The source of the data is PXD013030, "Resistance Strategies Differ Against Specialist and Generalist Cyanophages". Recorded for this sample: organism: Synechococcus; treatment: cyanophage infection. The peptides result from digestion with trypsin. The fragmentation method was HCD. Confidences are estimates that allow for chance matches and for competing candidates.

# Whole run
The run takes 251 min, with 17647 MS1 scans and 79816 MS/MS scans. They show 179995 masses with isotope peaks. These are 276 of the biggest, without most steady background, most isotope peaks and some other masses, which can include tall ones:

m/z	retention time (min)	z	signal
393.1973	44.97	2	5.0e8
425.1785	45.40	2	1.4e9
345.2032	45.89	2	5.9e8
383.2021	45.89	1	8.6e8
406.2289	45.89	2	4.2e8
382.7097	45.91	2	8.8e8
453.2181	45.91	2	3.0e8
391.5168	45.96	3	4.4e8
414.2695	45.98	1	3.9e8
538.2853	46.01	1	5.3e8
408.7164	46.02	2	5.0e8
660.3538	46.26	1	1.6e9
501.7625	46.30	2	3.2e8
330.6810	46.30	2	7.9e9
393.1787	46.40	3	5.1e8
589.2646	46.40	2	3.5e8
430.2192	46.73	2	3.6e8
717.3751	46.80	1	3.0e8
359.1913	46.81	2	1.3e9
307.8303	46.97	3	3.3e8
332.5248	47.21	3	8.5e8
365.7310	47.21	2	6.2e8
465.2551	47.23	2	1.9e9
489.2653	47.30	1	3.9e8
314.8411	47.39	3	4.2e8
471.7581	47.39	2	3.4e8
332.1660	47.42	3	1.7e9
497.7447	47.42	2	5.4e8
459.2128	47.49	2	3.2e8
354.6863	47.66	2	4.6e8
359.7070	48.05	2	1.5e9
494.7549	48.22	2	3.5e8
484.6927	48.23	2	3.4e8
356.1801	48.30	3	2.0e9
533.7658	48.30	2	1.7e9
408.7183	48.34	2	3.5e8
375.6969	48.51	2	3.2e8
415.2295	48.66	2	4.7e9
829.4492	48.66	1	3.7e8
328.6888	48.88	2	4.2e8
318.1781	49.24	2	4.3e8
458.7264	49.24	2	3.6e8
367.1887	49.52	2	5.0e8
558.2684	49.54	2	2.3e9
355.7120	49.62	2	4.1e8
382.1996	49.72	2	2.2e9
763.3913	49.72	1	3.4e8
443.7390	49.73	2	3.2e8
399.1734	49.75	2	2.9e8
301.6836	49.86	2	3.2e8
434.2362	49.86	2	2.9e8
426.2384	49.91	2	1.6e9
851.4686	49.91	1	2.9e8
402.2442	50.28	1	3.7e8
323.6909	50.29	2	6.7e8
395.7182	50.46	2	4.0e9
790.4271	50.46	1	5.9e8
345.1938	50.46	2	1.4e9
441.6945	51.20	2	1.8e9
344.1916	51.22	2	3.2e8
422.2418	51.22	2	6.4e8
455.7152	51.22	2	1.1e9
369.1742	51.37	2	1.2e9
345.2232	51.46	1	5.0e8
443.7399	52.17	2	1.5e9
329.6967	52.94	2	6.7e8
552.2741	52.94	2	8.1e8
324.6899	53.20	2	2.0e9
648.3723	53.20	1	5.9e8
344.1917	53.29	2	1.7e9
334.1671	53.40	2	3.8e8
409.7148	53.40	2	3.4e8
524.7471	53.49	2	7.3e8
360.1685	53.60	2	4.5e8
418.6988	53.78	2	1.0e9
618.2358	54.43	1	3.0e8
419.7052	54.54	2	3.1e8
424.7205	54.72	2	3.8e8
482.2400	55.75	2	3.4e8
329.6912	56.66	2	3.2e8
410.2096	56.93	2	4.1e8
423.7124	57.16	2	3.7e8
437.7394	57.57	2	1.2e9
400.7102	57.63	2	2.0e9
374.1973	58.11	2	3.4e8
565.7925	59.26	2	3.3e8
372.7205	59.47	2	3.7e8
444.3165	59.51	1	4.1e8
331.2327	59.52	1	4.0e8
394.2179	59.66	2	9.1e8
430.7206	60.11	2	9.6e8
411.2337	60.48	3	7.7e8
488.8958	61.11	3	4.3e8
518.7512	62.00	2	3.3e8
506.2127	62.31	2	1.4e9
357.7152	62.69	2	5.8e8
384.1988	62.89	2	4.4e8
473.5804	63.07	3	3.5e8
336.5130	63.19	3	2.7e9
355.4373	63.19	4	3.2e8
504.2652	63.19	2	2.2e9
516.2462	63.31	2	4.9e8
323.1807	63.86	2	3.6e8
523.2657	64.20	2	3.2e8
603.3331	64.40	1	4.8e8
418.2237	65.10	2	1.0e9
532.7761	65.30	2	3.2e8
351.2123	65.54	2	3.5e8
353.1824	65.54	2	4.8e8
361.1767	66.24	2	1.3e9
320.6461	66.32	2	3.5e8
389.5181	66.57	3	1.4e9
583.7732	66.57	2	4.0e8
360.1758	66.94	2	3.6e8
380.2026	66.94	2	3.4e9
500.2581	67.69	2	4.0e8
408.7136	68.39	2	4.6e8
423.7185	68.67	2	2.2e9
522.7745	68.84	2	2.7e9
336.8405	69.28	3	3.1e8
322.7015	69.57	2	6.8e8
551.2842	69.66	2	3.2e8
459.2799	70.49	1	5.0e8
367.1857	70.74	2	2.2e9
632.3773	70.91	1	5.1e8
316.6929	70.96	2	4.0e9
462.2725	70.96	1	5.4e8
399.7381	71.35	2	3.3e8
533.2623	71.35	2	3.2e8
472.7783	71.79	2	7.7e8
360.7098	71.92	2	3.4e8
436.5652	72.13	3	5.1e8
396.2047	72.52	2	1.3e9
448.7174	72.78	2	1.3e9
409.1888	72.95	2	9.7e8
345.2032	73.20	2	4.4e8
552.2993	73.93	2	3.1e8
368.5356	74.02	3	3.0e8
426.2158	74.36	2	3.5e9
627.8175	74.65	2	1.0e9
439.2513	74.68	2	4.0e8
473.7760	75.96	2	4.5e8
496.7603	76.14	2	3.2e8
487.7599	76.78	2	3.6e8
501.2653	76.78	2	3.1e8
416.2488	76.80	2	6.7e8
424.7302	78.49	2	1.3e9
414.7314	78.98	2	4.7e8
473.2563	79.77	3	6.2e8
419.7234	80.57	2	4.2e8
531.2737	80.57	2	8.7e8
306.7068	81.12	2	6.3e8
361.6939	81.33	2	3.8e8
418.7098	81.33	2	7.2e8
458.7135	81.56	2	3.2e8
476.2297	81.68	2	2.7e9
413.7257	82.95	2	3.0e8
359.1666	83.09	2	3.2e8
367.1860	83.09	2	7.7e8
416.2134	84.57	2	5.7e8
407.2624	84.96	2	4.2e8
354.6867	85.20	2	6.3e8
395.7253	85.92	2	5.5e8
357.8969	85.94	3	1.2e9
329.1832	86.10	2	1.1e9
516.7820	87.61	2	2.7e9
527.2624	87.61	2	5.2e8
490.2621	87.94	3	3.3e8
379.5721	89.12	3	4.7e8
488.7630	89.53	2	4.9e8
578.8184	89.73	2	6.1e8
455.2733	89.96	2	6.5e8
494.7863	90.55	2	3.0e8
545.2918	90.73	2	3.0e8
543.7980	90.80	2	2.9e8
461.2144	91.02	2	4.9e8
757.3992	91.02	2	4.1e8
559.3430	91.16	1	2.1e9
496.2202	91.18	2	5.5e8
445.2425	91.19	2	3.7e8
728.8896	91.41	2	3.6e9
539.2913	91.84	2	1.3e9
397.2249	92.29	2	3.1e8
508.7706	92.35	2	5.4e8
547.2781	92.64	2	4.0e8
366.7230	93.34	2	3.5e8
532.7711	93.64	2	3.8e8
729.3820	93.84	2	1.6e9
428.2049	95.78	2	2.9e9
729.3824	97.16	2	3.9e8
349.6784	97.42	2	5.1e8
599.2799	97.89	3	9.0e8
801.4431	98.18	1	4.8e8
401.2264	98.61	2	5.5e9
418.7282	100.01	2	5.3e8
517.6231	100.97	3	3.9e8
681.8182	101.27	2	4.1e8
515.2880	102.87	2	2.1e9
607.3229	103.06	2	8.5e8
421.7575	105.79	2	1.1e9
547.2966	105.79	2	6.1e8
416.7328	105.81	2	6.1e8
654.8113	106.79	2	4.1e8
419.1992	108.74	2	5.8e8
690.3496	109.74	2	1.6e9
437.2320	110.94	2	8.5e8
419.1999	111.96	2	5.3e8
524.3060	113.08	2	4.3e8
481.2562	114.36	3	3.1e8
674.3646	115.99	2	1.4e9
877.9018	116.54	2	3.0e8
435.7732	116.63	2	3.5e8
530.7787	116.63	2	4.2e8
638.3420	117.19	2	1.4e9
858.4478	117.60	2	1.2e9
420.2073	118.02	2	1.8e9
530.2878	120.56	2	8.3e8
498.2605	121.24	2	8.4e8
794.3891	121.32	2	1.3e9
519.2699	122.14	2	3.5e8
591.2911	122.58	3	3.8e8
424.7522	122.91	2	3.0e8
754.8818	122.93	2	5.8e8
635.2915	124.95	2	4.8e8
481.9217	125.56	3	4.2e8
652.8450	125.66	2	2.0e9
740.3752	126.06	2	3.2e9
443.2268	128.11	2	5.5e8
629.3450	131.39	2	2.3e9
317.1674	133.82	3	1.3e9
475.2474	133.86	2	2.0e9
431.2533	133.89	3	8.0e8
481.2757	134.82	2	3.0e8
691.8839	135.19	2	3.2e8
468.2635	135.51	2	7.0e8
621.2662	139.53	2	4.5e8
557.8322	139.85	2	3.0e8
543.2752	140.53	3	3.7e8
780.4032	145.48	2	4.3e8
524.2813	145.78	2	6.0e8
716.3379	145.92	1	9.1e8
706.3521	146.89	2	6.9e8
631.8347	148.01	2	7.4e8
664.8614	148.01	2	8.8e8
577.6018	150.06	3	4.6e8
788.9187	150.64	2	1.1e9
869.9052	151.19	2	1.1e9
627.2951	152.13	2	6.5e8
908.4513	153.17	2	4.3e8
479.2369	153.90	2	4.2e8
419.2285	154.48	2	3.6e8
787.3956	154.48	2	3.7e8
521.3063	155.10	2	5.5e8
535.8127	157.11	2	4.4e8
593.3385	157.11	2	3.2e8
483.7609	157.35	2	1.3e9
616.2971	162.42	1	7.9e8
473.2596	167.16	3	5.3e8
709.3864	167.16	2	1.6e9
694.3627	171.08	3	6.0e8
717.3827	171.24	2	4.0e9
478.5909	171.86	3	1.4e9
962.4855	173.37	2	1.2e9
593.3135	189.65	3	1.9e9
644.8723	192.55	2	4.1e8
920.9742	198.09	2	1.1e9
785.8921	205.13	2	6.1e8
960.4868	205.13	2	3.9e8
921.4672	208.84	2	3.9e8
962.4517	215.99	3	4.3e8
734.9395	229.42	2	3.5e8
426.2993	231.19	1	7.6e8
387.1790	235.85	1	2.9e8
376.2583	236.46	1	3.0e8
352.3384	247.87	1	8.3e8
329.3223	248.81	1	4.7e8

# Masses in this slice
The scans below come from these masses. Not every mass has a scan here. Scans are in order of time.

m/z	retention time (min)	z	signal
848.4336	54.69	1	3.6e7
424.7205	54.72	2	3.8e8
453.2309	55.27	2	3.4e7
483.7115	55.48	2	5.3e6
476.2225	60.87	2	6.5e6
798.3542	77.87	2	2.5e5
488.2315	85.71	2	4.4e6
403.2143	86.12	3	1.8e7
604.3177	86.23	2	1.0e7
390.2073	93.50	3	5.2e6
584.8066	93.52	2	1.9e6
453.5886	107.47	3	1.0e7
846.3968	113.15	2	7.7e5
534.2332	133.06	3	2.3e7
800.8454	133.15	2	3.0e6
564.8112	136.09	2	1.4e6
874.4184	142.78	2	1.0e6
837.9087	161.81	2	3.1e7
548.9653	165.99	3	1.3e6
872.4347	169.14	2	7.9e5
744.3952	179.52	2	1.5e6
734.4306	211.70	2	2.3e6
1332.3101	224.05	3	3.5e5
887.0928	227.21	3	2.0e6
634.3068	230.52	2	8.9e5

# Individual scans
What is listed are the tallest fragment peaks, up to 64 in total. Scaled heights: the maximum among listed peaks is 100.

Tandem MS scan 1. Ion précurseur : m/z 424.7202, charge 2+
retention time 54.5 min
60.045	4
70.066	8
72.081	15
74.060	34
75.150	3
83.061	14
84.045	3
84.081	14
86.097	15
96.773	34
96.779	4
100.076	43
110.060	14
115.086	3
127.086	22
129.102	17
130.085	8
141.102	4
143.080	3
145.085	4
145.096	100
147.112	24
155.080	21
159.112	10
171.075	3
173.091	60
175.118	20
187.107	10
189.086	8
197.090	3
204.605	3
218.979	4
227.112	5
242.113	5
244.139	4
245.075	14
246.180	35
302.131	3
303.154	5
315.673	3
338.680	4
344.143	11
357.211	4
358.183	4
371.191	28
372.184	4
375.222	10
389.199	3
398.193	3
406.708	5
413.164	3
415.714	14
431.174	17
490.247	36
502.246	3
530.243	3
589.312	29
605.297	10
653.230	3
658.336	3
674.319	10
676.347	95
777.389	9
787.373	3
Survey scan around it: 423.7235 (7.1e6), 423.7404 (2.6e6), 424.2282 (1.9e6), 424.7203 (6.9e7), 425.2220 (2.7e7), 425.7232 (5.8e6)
Fragment annotation:
147.112,y1
246.180,y2
375.222,y3
490.247,y4
589.312,y5
676.347,y6
338.680,y6++
777.389,y7
389.199,y7++
173.091,b2
129.102,y1-H2O
130.085,y1-NH3
357.211,y3-H2O
658.336,y6-H2O
155.080,b2-H2O
242.113,b3-H2O
145.096,a2
415.714,p-H2O++
159.112,int. SV-CO
171.075,int. TS-H2O
187.107,int. SV
189.086,int. TS
245.075,int. DE
302.131,int. SVD
344.143,int. VDE
431.174,int. SVDE
60.045,imm. S
72.081,imm. V
74.060,imm. T
84.045,imm. E-H2O
84.081,imm. K-NH3
Likeliest peptide: ATSVDEVK (almost certain)

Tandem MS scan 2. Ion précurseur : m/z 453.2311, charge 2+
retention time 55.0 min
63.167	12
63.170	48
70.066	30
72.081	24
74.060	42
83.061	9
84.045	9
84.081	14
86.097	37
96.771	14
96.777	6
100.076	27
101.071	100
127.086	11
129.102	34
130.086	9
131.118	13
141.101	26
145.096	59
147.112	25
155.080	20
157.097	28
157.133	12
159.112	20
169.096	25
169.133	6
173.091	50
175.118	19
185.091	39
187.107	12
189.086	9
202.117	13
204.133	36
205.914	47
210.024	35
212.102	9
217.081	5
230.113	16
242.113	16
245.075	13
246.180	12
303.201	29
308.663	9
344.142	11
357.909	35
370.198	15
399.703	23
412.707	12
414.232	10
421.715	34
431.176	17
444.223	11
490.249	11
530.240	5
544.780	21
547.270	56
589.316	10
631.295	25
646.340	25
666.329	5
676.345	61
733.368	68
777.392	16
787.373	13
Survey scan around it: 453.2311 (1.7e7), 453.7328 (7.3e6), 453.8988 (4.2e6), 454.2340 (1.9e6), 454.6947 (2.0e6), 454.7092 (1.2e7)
Against scan 1, this peptide measures about 57.02 Da heavier. Shared peaks include scan 1's b2, y1 and y2. Shifted by that mass: that scan's y4 to 547.270, y5 to 646.340, y6 to 733.368.
Fragment annotation:
147.112,y1
246.180,y2
547.270,y4
646.340,y5
733.368,y6
173.091,b2
129.102,y1-H2O
130.086,y1-NH3
414.232,y3-H2O
530.240,y4-NH3
155.080,b2-H2O
242.113,b3-H2O
145.096,a2
444.223,p-H2O++
72.081,imm. V
74.060,imm. T
84.081,imm. K-NH3
Likeliest peptide: ATSVDE[Carbamidomethyl]VK (about even); or ATSVDEVK[Carbamidomethyl] (less likely)
These differ only in where the modification sits.

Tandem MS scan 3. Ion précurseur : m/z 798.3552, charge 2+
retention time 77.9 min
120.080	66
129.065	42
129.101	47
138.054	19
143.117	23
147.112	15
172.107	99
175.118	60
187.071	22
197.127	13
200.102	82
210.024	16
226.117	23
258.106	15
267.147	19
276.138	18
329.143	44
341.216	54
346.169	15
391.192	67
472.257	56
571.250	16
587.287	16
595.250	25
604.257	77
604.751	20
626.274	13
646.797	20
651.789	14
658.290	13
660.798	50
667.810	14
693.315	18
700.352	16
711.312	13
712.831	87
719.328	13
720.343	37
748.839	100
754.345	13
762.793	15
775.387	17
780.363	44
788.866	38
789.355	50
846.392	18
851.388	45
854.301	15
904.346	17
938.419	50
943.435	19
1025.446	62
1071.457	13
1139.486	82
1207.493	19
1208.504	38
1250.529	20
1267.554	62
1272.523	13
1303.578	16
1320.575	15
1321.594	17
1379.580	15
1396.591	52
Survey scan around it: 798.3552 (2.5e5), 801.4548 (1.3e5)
Fragment annotation:
175.118,y1
391.192,y3
720.343,y6
851.388,y7
938.419,y8
1025.446,y9
1139.486,y10
1267.554,y11
1396.591,y12
129.065,b1
200.102,b2
329.143,b3
571.250,b5
1250.529,y11-NH3
1379.580,y12-NH3
172.107,a2
258.106,int. EQ
Likeliest peptide: [Carbamidomethyl]-AAEQNSSMTEVSER (highly likely)

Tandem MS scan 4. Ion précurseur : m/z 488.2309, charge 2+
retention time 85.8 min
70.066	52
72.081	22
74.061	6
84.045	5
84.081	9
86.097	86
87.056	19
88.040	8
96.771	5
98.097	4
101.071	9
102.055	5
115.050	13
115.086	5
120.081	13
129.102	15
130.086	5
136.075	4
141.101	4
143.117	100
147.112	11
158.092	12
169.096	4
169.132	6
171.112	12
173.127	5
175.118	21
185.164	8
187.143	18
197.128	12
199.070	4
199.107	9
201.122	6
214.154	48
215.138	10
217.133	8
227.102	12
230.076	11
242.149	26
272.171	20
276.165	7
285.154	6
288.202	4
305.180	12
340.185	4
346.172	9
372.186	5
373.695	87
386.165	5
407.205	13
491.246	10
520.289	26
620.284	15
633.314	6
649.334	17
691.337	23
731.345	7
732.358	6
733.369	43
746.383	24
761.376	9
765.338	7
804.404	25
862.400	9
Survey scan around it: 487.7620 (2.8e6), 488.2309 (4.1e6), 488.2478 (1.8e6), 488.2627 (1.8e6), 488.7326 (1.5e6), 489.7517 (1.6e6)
Fragment annotation:
175.118,y1
276.165,y2
407.205,y3
520.289,y4
649.334,y5
746.383,y6
373.695,y6++
115.050,b2
230.076,b3
158.092,y1-NH3
87.056,a2
340.185,int. PEL
70.066,imm. P
74.061,imm. T
84.045,imm. E-H2O
86.097,imm. L/I
88.040,imm. D
102.055,imm. E
Likeliest peptide: GGDPELMTR (almost certain)

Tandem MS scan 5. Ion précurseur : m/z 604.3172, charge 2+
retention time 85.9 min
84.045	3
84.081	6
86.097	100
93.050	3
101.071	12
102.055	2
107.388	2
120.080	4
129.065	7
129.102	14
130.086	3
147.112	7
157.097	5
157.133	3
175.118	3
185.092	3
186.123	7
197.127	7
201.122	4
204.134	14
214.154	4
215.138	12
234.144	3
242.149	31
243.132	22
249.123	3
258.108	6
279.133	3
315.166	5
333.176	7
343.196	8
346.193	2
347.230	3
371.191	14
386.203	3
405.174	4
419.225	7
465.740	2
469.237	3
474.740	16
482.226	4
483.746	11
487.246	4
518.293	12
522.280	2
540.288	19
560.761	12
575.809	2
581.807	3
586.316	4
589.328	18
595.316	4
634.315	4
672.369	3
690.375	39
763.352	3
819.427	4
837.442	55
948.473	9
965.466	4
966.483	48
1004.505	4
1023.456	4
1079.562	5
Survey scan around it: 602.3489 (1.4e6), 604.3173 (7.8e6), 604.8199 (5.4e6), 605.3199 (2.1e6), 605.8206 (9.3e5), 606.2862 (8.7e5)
Fragment annotation:
147.112,y1
204.134,y2
333.176,y3
518.293,y4
589.328,y5
690.375,y6
837.442,y7
419.225,y7++
966.483,y8
483.746,y8++
1079.562,y9
540.288,y9++
575.809,y10++
129.065,b2
242.149,b3
371.191,b4
1004.505,b9
129.102,y1-H2O
130.086,y1-NH3
186.123,y2-H2O
315.166,y3-H2O
672.369,y6-H2O
819.427,y7-H2O
948.473,y8-H2O
474.740,y8-H2O++
101.071,a2
214.154,a3
343.196,a4
595.316,p-H2O++
215.138,int. IE-CO
243.132,int. IE
249.123,int. FT
386.203,int. AK[Carbamidomethyl]E
487.246,int. TAK[Carbamidomethyl]E
84.045,imm. E-H2O
84.081,imm. K-NH3
86.097,imm. L/I
102.055,imm. E
120.080,imm. F
Likeliest peptide: GAIEFTAK[Carbamidomethyl]EGK (more likely than not)

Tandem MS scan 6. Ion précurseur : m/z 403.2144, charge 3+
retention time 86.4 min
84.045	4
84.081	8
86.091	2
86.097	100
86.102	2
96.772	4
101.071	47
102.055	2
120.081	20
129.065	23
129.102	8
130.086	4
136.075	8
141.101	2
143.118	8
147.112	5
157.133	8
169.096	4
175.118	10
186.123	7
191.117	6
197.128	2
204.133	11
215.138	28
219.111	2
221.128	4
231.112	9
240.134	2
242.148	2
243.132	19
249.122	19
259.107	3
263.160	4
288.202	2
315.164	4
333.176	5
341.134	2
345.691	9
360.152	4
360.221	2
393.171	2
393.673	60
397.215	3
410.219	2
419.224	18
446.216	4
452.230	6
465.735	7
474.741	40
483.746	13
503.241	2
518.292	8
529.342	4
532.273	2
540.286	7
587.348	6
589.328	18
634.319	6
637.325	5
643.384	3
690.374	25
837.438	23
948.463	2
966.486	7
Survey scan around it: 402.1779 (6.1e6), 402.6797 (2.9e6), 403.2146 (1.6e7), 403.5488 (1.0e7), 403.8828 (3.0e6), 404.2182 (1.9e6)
Fragment annotation:
147.112,y1
204.133,y2
333.176,y3
518.292,y4
589.328,y5
690.374,y6
345.691,y6++
837.438,y7
419.224,y7++
966.486,y8
483.746,y8++
540.286,y9++
129.065,b2
242.148,b3
129.102,y1-H2O
130.086,y1-NH3
186.123,y2-H2O
315.164,y3-H2O
410.219,y7-H2O++
474.741,y8-H2O++
101.071,a2
215.138,int. IE-CO
221.128,int. FT-CO
231.112,int. FT-H2O
243.132,int. IE
249.122,int. FT
84.045,imm. E-H2O
84.081,imm. K-NH3
86.097,imm. L/I
102.055,imm. E
120.081,imm. F
Likeliest peptide: GAIEFTAK[Carbamidomethyl]EGK (highly likely)

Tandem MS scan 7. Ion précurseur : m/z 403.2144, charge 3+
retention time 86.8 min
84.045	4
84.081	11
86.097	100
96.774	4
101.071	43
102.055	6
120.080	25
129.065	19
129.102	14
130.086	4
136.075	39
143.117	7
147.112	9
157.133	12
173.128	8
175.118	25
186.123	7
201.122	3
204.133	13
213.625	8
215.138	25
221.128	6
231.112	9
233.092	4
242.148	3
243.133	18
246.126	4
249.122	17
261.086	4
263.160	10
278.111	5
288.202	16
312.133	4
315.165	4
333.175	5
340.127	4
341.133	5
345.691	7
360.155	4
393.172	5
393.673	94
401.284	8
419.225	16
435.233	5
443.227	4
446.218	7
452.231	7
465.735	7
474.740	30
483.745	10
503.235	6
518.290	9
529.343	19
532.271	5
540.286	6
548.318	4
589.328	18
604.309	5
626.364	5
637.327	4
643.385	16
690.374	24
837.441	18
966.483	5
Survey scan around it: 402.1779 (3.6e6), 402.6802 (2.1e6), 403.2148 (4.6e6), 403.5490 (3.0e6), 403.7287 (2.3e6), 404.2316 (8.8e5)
Same precursor as scan 6 and at about the same time. Recurring here: scan 6's y5, y6, y6++, y7, y7++, y8, y8++ and y9++.
Fragment annotation:
147.112,y1
204.133,y2
333.175,y3
518.290,y4
589.328,y5
690.374,y6
345.691,y6++
837.441,y7
419.225,y7++
966.483,y8
483.745,y8++
540.286,y9++
129.065,b2
242.148,b3
129.102,y1-H2O
130.086,y1-NH3
186.123,y2-H2O
315.165,y3-H2O
474.740,y8-H2O++
101.071,a2
215.138,int. IE-CO
221.128,int. FT-CO
231.112,int. FT-H2O
243.133,int. IE
249.122,int. FT
84.045,imm. E-H2O
84.081,imm. K-NH3
86.097,imm. L/I
102.055,imm. E
120.080,imm. F
Likeliest peptide: GAIEFTAK[Carbamidomethyl]EGK (more likely than not)

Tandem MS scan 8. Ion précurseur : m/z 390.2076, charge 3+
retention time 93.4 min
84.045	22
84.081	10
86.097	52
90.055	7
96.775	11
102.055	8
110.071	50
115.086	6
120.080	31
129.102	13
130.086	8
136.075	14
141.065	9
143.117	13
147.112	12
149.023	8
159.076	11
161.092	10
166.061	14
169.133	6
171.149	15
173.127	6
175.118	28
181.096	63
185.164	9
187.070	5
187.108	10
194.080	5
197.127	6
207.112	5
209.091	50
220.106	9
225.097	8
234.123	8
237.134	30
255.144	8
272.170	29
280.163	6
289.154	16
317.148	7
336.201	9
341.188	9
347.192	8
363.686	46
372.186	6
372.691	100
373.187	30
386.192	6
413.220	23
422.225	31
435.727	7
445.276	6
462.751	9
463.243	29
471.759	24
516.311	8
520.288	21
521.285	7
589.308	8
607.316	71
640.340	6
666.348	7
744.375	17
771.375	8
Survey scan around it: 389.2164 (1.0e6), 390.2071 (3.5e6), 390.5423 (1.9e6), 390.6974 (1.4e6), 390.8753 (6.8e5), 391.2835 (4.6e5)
Fragment annotation:
175.118,y1
272.170,y2
520.288,y4
607.316,y5
744.375,y6
372.691,y6++
422.225,y7++
471.759,y8++
347.192,y9+++
255.144,y2-NH3
589.308,y5-H2O
363.686,y6-H2O++
413.220,y7-H2O++
462.751,y8-H2O++
463.243,y8-NH3++
209.091,b2-H2O
102.055,a1
169.133,int. PV-CO
197.127,int. PV
225.097,int. HS
237.134,int. VH
336.201,int. VVH
84.045,imm. E-H2O
110.071,imm. H
120.080,imm. F
Likeliest peptide: EPVVHSFTPR (almost certain)

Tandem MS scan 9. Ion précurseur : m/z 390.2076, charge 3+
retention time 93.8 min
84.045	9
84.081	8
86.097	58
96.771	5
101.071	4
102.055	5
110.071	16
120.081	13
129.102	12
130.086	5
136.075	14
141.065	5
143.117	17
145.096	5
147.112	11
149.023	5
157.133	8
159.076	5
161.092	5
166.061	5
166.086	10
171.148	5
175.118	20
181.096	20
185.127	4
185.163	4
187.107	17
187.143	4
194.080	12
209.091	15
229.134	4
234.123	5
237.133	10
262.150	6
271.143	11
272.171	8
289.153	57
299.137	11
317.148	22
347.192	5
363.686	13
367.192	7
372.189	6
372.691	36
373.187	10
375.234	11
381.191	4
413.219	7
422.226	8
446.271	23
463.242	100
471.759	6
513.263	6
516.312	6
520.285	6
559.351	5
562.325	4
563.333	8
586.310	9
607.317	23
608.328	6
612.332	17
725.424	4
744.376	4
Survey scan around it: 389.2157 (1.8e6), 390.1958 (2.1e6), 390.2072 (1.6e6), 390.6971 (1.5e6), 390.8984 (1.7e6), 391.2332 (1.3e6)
Same precursor as scan 8 and at about the same time. Recurring here: scan 8's y2, y4, y5, y6, y6++, y7++, y8++ and y9+++.
Fragment annotation:
175.118,y1
272.171,y2
520.285,y4
607.317,y5
744.376,y6
372.691,y6++
422.226,y7++
471.759,y8++
347.192,y9+++
363.686,y6-H2O++
413.219,y7-H2O++
463.242,y8-NH3++
209.091,b2-H2O
102.055,a1
84.045,imm. E-H2O
110.071,imm. H
120.081,imm. F
Likeliest peptide: EPVVHSFTPR (almost certain)
Likely interfering peptide: KPTGEVLAISR, 3+, precursor 390.90. Ions: y2 262.150, y3 375.234, y4 446.271, b5 513.263, y5 559.351, b6 612.332

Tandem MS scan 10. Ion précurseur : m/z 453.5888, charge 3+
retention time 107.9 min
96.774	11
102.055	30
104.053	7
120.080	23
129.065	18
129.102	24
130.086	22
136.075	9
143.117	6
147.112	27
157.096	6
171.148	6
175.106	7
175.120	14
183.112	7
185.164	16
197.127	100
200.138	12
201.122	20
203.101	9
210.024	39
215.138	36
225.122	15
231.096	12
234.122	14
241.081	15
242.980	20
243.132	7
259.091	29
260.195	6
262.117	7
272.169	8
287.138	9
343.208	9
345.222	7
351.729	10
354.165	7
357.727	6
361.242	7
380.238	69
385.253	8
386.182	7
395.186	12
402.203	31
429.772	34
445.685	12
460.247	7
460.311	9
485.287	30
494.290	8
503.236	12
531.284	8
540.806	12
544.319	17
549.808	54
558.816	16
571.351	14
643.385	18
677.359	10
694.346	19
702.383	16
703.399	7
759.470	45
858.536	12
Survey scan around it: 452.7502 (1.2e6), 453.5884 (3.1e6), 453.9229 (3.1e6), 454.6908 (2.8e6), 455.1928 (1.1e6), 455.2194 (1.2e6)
Fragment annotation:
147.112,y1
260.195,y2
361.242,y3
460.311,y4
351.729,y6++
759.470,y7
380.238,y7++
858.536,y8
429.772,y8++
494.290,y9++
558.816,y10++
243.132,b2
129.102,y1-H2O
130.086,y1-NH3
485.287,y9-H2O++
549.808,y10-H2O++
225.122,b2-H2O
354.165,b3-H2O
102.055,a1
215.138,a2
Likeliest peptide: EIEEVGGK[Carbamidomethyl]VTLK (more likely than not)

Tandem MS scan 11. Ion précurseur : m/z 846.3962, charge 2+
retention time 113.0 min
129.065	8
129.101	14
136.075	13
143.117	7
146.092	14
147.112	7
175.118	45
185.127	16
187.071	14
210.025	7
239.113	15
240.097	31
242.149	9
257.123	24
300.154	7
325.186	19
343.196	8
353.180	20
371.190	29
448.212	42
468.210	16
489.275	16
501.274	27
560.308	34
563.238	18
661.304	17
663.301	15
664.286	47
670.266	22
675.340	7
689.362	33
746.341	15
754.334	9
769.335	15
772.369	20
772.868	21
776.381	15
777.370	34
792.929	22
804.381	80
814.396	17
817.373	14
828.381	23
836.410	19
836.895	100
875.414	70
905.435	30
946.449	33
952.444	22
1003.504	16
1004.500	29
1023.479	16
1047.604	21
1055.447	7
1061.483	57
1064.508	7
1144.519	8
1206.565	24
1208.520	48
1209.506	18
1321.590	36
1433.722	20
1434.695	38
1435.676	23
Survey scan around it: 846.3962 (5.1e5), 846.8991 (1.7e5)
Fragment annotation:
175.118,y1
489.275,y5
560.308,y6
689.362,y7
804.381,y8
875.414,y9
946.449,y10
1061.483,y11
1208.520,y12
1321.590,y13
661.304,y13++
754.334,y15++
185.127,b2
242.149,b3
371.190,b4
746.341,b7
817.373,b8
1144.519,y12-CH4SO
353.180,b4-H2O
343.196,a4
814.396,p-CH4SO++
300.154,int. GEL
Likeliest peptide: LAGELM[Oxidation]DAAN[Deamidated]EAGSAVR (almost certain)

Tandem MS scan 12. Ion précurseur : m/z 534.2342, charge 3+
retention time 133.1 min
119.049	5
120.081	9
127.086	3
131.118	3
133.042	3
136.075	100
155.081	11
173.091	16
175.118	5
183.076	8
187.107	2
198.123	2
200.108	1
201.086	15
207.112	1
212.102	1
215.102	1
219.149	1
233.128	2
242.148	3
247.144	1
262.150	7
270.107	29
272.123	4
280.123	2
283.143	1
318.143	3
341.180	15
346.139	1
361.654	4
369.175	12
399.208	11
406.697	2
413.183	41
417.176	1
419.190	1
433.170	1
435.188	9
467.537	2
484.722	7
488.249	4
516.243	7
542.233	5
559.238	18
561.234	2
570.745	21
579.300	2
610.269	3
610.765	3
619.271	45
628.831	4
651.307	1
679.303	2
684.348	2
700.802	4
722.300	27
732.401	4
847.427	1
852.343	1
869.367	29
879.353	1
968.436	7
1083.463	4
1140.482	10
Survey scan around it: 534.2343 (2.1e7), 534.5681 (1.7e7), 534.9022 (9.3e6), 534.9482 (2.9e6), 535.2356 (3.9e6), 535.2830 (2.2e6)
Fragment annotation:
175.118,y1
262.150,y2
399.208,y3
200.108,y3++
559.238,y4
280.123,y4++
722.300,y5
361.654,y5++
869.367,y6
435.188,y6++
968.436,y7
484.722,y7++
1083.463,y8
542.233,y8++
1140.482,y9
570.745,y9++
619.271,y10++
413.183,y10+++
700.802,y11++
467.537,y11+++
201.086,b2
852.343,y6-NH3
610.269,y10-H2O++
183.076,b2-H2O
346.139,b3-H2O
173.091,a2
127.086,int. PG-CO
155.081,int. PG
187.107,int. DV-CO
215.102,int. DV
219.149,int. VF-CO
247.144,int. VF
270.107,int. PGD
272.123,int. GDV
318.143,int. YPG
369.175,int. PGDV
419.190,int. GDVF
433.170,int. YPGD
516.243,int. PGDVF
679.303,int. PGDVFY
120.081,imm. F
133.042,imm. C(cam)
136.075,imm. Y
610.765,y10-H2O++ 13C
Likeliest peptide: EAYPGDVFYC[Carbamidomethyl]HSR (almost certain)

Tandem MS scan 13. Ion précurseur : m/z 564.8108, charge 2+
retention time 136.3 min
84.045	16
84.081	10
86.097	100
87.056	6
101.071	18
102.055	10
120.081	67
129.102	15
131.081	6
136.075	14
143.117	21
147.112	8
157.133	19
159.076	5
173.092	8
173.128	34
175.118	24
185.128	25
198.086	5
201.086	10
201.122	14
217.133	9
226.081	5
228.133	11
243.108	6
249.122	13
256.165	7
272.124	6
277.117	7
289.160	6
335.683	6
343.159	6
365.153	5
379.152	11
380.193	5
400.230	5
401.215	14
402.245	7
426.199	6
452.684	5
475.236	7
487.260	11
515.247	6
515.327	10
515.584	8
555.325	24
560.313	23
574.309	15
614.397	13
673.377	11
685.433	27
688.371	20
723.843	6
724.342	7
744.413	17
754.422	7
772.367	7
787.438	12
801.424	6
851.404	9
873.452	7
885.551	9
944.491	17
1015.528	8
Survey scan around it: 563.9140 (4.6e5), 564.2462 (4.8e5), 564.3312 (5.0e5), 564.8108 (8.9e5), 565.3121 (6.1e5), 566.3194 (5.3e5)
Fragment annotation:
175.118,y1
289.160,y2
475.236,y3
574.309,y4
673.377,y5
744.413,y6
873.452,y7
944.491,y8
1015.528,y9
185.128,b2
256.165,b3
157.133,a2
272.124,int. AAE
343.159,int. AAEA
84.045,imm. E-H2O
86.097,imm. L/I
87.056,imm. N
102.055,imm. E
Likeliest peptide: IAAEAVVWNR (almost certain)

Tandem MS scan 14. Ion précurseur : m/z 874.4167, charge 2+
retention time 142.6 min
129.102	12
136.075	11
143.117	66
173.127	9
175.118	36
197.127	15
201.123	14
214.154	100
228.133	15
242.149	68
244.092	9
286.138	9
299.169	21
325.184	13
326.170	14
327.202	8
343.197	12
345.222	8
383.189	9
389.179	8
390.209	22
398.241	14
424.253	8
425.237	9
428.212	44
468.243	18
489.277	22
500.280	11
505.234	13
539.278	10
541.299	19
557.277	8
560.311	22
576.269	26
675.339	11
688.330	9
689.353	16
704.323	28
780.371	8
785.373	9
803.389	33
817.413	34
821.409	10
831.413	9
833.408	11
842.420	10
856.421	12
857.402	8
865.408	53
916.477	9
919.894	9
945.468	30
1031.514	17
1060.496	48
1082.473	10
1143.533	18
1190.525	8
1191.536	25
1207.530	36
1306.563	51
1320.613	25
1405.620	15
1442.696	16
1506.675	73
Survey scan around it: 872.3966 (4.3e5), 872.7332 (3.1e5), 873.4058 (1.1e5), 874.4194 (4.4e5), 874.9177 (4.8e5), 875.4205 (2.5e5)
Relative to scan 11, the neutral mass is about 56.04 Da heavier. The peaks in common include scan 11's y1, y5, y6 and y7.
Fragment annotation:
175.118,y1
345.222,y3
489.277,y5
560.311,y6
689.353,y7
803.389,y8
945.468,y10
1060.496,y11
1207.530,y12
1320.613,y13
1506.675,y15
242.149,b2
299.169,b3
428.212,b4
541.299,b5
688.330,b6
856.421,y9-H2O
857.402,y9-NH3
1143.533,y12-CH4SO
143.117,a1
214.154,a2
865.408,p-H2O++
244.092,int. NE
Likeliest peptide: [Carbamidomethyl]-LAGELM[Oxidation]DAANEAGSAVR (more likely than not)

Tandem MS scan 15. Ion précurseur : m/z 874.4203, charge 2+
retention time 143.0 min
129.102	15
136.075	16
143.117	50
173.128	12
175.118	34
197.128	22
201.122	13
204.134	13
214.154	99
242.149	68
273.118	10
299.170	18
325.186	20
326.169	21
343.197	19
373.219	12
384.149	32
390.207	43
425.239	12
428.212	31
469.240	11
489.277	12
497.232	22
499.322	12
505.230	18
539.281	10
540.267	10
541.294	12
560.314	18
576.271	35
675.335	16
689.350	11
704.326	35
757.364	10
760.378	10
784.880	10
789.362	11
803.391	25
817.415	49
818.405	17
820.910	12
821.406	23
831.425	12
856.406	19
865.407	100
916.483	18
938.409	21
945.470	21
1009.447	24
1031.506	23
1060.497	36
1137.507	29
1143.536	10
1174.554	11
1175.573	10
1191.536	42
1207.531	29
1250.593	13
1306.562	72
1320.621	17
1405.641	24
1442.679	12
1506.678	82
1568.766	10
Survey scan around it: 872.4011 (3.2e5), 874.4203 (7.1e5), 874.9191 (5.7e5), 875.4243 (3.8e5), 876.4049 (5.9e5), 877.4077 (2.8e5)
Against scan 11, the neutral mass is about 56.05 Da heavier. Shared peaks include scan 11's y1, y5, y6 and y7.
Fragment annotation:
175.118,y1
489.277,y5
560.314,y6
689.350,y7
803.391,y8
945.470,y10
1060.497,y11
1207.531,y12
1320.621,y13
1506.678,y15
789.362,y16++
242.149,b2
299.170,b3
428.212,b4
541.294,b5
1143.536,y12-CH4SO
1442.679,y15-CH4SO
757.364,y16-CH4SO++
143.117,a1
214.154,a2
865.407,p-H2O++
Likeliest peptide: [Carbamidomethyl]-LAGELM[Oxidation]DAANEAGSAVR (more likely than not)

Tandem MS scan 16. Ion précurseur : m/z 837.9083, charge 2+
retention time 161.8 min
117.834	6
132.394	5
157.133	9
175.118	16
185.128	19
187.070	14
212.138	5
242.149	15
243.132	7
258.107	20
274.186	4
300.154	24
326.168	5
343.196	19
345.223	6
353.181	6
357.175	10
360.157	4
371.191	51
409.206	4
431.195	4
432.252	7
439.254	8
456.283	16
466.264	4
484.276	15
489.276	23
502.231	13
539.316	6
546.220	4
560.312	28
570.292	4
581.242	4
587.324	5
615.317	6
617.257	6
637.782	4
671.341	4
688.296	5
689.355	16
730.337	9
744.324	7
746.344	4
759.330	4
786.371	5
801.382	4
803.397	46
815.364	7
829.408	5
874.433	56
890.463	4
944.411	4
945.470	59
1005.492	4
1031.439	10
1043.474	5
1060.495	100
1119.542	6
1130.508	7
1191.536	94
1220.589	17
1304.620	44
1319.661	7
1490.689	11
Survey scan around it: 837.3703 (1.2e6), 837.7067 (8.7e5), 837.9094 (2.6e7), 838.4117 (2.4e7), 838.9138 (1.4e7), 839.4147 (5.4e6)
Against scan 11, this peptide measures about 16.98 Da lighter. Recurring here: that scan's b2, b3, b4, y1, y5, y6 and y7. Moved by the same mass: scan 11's y12 to 1191.536, y13 to 1304.620.
Fragment annotation:
175.118,y1
274.186,y2
345.223,y3
432.252,y4
489.276,y5
560.312,y6
689.355,y7
803.397,y8
874.433,y9
945.470,y10
1060.495,y11
1191.536,y12
1304.620,y13
1490.689,y15
185.128,b2
242.149,b3
371.191,b4
484.276,b5
615.317,b6
730.337,b7
801.382,b8
671.341,y7-H2O
786.371,y8-NH3
1043.474,y11-NH3
353.181,b4-H2O
466.264,b5-H2O
157.133,a2
343.196,a4
456.283,a5
587.324,a6
187.070,int. GE
243.132,int. EL
258.107,int. AGE
300.154,int. GEL
360.157,int. LMD
431.195,int. GELM
Likeliest peptide: LAGELMDAANEAGSAVR (almost certain)
Likely interfering peptide: VEQVTNDESIAMALR, 2+, precursor 838.42. Ions: b3 357.175, y9 1005.492, y10 1119.542, y11 1220.589, y12 1319.661

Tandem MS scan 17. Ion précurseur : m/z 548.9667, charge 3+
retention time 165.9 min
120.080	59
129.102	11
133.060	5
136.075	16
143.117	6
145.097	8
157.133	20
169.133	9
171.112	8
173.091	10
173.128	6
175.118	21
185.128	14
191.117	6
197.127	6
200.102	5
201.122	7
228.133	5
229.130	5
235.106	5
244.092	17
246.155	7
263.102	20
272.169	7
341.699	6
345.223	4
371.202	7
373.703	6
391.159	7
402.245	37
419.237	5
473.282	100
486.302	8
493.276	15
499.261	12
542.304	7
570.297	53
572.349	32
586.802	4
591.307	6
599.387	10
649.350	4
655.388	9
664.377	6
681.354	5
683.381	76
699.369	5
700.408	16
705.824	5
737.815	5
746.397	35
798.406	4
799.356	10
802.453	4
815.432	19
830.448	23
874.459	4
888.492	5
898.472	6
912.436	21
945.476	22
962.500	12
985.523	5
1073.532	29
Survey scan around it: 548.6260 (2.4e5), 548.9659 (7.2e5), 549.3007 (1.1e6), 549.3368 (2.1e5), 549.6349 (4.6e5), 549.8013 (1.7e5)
Fragment annotation:
175.118,y1
246.155,y2
345.223,y3
402.245,y4
473.282,y5
572.349,y6
700.408,y7
815.432,y8
962.500,y9
371.202,b3
499.261,b4
570.297,b5
683.381,b6
830.448,b7
945.476,b8
1073.532,b9
586.802,b10++
229.130,y2-NH3
798.406,y8-NH3
120.080,b2-NH3++
542.304,a5
655.388,a6
802.453,a7
143.117,int. VA-CO
157.133,int. AL-CO
171.112,int. VA
185.128,int. AL
200.102,int. QA
228.133,int. QV
235.106,int. FD-CO
244.092,int. DQ
263.102,int. FD
391.159,int. FDQ
Likeliest peptide: RVDQALFDQVAGVAR (almost certain)

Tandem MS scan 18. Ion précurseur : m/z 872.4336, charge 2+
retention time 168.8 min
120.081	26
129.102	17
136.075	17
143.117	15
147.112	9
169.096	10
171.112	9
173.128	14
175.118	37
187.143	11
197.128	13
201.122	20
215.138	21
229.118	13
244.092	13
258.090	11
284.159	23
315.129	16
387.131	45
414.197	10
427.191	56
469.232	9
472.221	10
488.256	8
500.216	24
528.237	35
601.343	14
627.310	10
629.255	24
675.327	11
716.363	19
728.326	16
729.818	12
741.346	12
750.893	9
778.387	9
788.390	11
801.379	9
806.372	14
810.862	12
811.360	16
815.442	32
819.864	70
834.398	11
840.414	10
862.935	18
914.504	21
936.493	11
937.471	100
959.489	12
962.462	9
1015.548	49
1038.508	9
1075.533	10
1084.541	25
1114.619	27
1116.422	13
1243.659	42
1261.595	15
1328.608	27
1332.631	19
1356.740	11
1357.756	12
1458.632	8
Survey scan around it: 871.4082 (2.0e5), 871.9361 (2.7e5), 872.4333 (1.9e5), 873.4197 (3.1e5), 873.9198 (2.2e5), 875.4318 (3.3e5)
Fragment annotation:
175.118,y1
488.256,y4
601.343,y5
716.363,y6
815.442,y7
914.504,y8
1015.548,y9
1114.619,y10
1243.659,y11
1356.740,y12
258.090,b2
387.131,b3
500.216,b4
629.255,b5
728.326,b6
811.360,b7-H2O
472.221,a4
862.935,p-H2O++
Likeliest peptide: C[Carbamidomethyl]PEIEVTVVDINQAR picked at isotope +1 (highly likely)

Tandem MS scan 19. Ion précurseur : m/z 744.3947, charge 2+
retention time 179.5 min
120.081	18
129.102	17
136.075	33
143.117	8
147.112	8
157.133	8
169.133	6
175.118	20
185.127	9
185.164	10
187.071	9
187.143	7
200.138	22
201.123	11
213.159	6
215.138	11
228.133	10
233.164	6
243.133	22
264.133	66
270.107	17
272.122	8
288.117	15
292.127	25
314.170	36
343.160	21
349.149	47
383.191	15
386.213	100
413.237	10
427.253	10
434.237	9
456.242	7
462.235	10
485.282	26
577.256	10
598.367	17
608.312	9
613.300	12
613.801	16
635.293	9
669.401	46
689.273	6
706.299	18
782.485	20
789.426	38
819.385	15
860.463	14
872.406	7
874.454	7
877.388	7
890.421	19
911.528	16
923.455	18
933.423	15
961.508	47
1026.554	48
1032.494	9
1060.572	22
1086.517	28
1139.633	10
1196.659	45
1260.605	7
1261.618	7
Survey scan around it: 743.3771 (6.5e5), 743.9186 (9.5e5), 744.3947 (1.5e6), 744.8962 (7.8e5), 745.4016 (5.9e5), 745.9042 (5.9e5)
Fragment annotation:
175.118,y1
386.213,y4
485.282,y5
598.367,y6
669.401,y7
782.485,y8
911.528,y9
1026.554,y10
1139.633,y11
1196.659,y12
292.127,b2
349.149,b3
462.235,b4
577.256,b5
706.299,b6
819.385,b7
890.421,b8
872.406,b8-H2O
264.133,a2
434.237,a4
157.133,int. IA-CO
185.127,int. IA
185.164,int. LV-CO
213.159,int. LV
215.138,int. EI-CO
243.133,int. EI
314.170,int. EIA
427.253,int. EIAL
136.075,imm. Y
Likeliest peptide: [Carbamidomethyl]-AYGIDEIALVPGGR (more likely than not)

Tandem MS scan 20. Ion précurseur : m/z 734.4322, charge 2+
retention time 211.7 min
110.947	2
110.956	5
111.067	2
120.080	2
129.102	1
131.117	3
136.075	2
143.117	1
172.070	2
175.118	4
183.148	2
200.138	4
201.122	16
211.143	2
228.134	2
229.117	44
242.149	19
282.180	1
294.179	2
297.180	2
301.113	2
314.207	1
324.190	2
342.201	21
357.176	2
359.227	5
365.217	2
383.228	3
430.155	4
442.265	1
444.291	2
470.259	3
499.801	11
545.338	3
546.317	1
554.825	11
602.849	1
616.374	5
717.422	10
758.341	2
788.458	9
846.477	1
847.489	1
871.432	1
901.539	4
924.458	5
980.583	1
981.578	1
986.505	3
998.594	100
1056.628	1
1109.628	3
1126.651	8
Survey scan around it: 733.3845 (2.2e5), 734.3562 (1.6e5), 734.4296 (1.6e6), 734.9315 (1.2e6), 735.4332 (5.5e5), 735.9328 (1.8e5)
Fragment annotation:
175.118,y1
444.291,y4
545.338,y5
616.374,y6
717.422,y7
788.458,y8
901.539,y9
998.594,y10
499.801,y10++
1126.651,y11
229.117,b2
342.201,b3
470.259,b4
442.265,y9-H2O++
980.583,y10-H2O
1109.628,y11-NH3
554.825,y11-H2O++
324.190,b3-H2O
201.122,a2
314.207,a3
183.148,int. PL-CO
211.143,int. PL
242.149,int. LQ
282.180,int. PLA
383.228,int. PLAT
981.578,y10-H2O 13C
Likeliest peptide: DLLQPLATATGLVR (almost certain)

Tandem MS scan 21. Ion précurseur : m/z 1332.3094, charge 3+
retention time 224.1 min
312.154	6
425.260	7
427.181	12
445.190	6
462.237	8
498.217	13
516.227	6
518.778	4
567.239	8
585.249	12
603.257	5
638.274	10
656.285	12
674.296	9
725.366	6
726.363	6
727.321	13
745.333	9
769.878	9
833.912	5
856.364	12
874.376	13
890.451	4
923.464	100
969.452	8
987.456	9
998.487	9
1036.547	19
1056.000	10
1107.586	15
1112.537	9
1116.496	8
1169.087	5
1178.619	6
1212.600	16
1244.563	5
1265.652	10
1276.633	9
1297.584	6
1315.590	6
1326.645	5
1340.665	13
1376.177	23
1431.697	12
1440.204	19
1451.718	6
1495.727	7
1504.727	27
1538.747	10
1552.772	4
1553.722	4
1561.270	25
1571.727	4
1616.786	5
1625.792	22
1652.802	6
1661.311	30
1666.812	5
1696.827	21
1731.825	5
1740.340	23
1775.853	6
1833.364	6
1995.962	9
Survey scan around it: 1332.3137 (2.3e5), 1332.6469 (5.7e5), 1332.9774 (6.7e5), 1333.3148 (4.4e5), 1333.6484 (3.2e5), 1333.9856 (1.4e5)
Fragment annotation:
425.260,y3
725.366,y6
923.464,y8
462.237,y8++
1036.547,y9
518.778,y9++
1107.586,y10
1178.619,y11
1265.652,y12
1451.718,y14
726.363,y14++
1538.747,y15
769.878,y15++
1666.812,y16
833.912,y16++
890.451,y17++
1995.962,y19
998.487,y19++
1056.000,y20++
1112.537,y21++
1169.087,y22++
1212.600,y23++
1276.633,y24++
1340.665,y25++
1376.177,y26++
1440.204,y27++
1504.727,y28++
1561.270,y29++
1625.792,y30++
1661.311,y31++
1696.827,y32++
1740.340,y33++
1775.853,y34++
1833.364,y35++
445.190,b4
516.227,b5
603.257,b6
674.296,b7
745.333,b8
874.376,b9
987.456,b10
1116.496,b11
1244.563,b12
1315.590,b13
1571.727,b15
1431.697,y27-NH3++
1495.727,y28-H2O++
1616.786,y30-H2O++
1652.802,y31-NH3++
1731.825,y33-NH3++
312.154,b3-H2O
427.181,b4-H2O
498.217,b5-H2O
585.249,b6-H2O
656.285,b7-H2O
727.321,b8-H2O
856.364,b9-H2O
969.452,b10-H2O
1297.584,b13-H2O
Likeliest peptide: ESLDASAAELEQAQQSLLDSELQSGESAALPTGQDHLR (almost certain)

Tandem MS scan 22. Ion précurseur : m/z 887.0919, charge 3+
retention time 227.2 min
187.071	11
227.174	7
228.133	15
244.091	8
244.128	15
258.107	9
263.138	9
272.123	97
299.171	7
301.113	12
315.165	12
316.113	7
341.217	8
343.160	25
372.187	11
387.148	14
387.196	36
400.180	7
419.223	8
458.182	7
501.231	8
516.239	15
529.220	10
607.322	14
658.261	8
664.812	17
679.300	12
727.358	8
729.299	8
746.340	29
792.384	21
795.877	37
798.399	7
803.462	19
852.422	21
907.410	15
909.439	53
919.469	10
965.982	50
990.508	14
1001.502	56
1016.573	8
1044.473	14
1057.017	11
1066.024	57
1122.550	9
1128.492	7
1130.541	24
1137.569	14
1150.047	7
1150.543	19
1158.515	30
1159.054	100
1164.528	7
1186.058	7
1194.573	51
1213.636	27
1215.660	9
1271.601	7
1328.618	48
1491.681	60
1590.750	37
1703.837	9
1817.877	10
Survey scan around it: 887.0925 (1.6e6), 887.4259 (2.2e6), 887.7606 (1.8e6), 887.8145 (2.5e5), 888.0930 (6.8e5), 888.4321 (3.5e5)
Fragment annotation:
387.196,y3
516.239,y4
679.300,y5
792.384,y6
907.410,y7
1044.473,y8
1158.515,y9
1271.601,y10
1328.618,y11
664.812,y11++
1491.681,y12
746.340,y12++
1590.750,y13
795.877,y13++
1703.837,y14
852.422,y14++
1817.877,y15
909.439,y15++
965.982,y16++
1001.502,y17++
1066.024,y18++
1130.541,y19++
1159.054,y20++
1194.573,y21++
272.123,b3
343.160,b4
400.180,b5
529.220,b6
658.261,b7
729.299,b8
1057.017,y18-H2O++
1150.047,y20-H2O++
1150.543,y20-NH3++
1186.058,y21-NH3++
244.128,a3
315.165,a4
372.187,a5
501.231,a6
187.071,int. GE
228.133,int. LN
258.107,int. AGE
263.138,int. VY
299.171,int. ALN
316.113,int. GEE
341.217,int. LNI
387.148,int. AGEE
Likeliest peptide: GDVAGEEALNIVYGINHDLYEPDR (almost certain)

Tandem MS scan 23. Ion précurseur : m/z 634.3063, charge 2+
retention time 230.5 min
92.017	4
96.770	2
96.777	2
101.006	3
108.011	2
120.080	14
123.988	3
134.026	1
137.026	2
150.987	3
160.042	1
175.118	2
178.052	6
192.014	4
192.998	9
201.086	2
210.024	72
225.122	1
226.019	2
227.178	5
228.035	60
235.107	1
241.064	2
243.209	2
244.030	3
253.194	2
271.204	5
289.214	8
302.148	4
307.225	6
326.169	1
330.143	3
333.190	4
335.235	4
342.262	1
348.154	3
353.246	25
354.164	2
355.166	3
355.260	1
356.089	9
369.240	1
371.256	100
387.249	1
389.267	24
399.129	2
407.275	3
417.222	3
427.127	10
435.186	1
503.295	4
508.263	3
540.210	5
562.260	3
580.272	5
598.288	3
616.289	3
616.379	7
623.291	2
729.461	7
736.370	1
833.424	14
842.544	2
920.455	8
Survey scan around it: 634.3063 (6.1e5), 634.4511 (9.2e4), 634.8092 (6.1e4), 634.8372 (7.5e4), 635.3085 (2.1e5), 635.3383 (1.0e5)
Fragment annotation:
175.118,y1
508.263,y3
623.291,y4
736.370,y5
833.424,y6
417.222,y6++
920.455,y7
201.086,b2
348.154,b3
435.186,b4
330.143,b3-H2O
120.080,imm. F
Likeliest peptide: [Acetyl]-GTFSPLDWFR (highly likely)

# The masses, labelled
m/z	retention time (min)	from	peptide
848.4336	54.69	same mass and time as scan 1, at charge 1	ATSVDEVK
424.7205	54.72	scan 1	ATSVDEVK
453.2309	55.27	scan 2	ATSVDE[Carbamidomethyl]VK (uncertain)
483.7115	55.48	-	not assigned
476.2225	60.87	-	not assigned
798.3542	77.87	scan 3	[Carbamidomethyl]-AAEQNSSMTEVSER
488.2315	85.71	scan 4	GGDPELMTR
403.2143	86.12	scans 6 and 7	GAIEFTAK[Carbamidomethyl]EGK
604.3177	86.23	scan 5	GAIEFTAK[Carbamidomethyl]EGK (uncertain)
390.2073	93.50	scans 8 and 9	EPVVHSFTPR
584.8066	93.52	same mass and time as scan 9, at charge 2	EPVVHSFTPR
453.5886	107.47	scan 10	EIEEVGGK[Carbamidomethyl]VTLK (uncertain)
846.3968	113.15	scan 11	LAGELM[Oxidation]DAAN[Deamidated]EAGSAVR
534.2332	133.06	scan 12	EAYPGDVFYC[Carbamidomethyl]HSR
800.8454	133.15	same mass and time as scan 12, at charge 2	EAYPGDVFYC[Carbamidomethyl]HSR
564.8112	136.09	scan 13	IAAEAVVWNR
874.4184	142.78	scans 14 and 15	[Carbamidomethyl]-LAGELM[Oxidation]DAANEAGSAVR (uncertain)
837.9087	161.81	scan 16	LAGELMDAANEAGSAVR
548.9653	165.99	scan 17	RVDQALFDQVAGVAR
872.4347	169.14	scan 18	C[Carbamidomethyl]PEIEVTVVDINQAR picked at isotope +1
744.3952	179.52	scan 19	[Carbamidomethyl]-AYGIDEIALVPGGR (uncertain)
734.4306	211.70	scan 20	DLLQPLATATGLVR
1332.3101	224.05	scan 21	ESLDASAAELEQAQQSLLDSELQSGESAALPTGQDHLR
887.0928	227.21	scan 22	GDVAGEEALNIVYGINHDLYEPDR
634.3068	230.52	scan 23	[Acetyl]-GTFSPLDWFR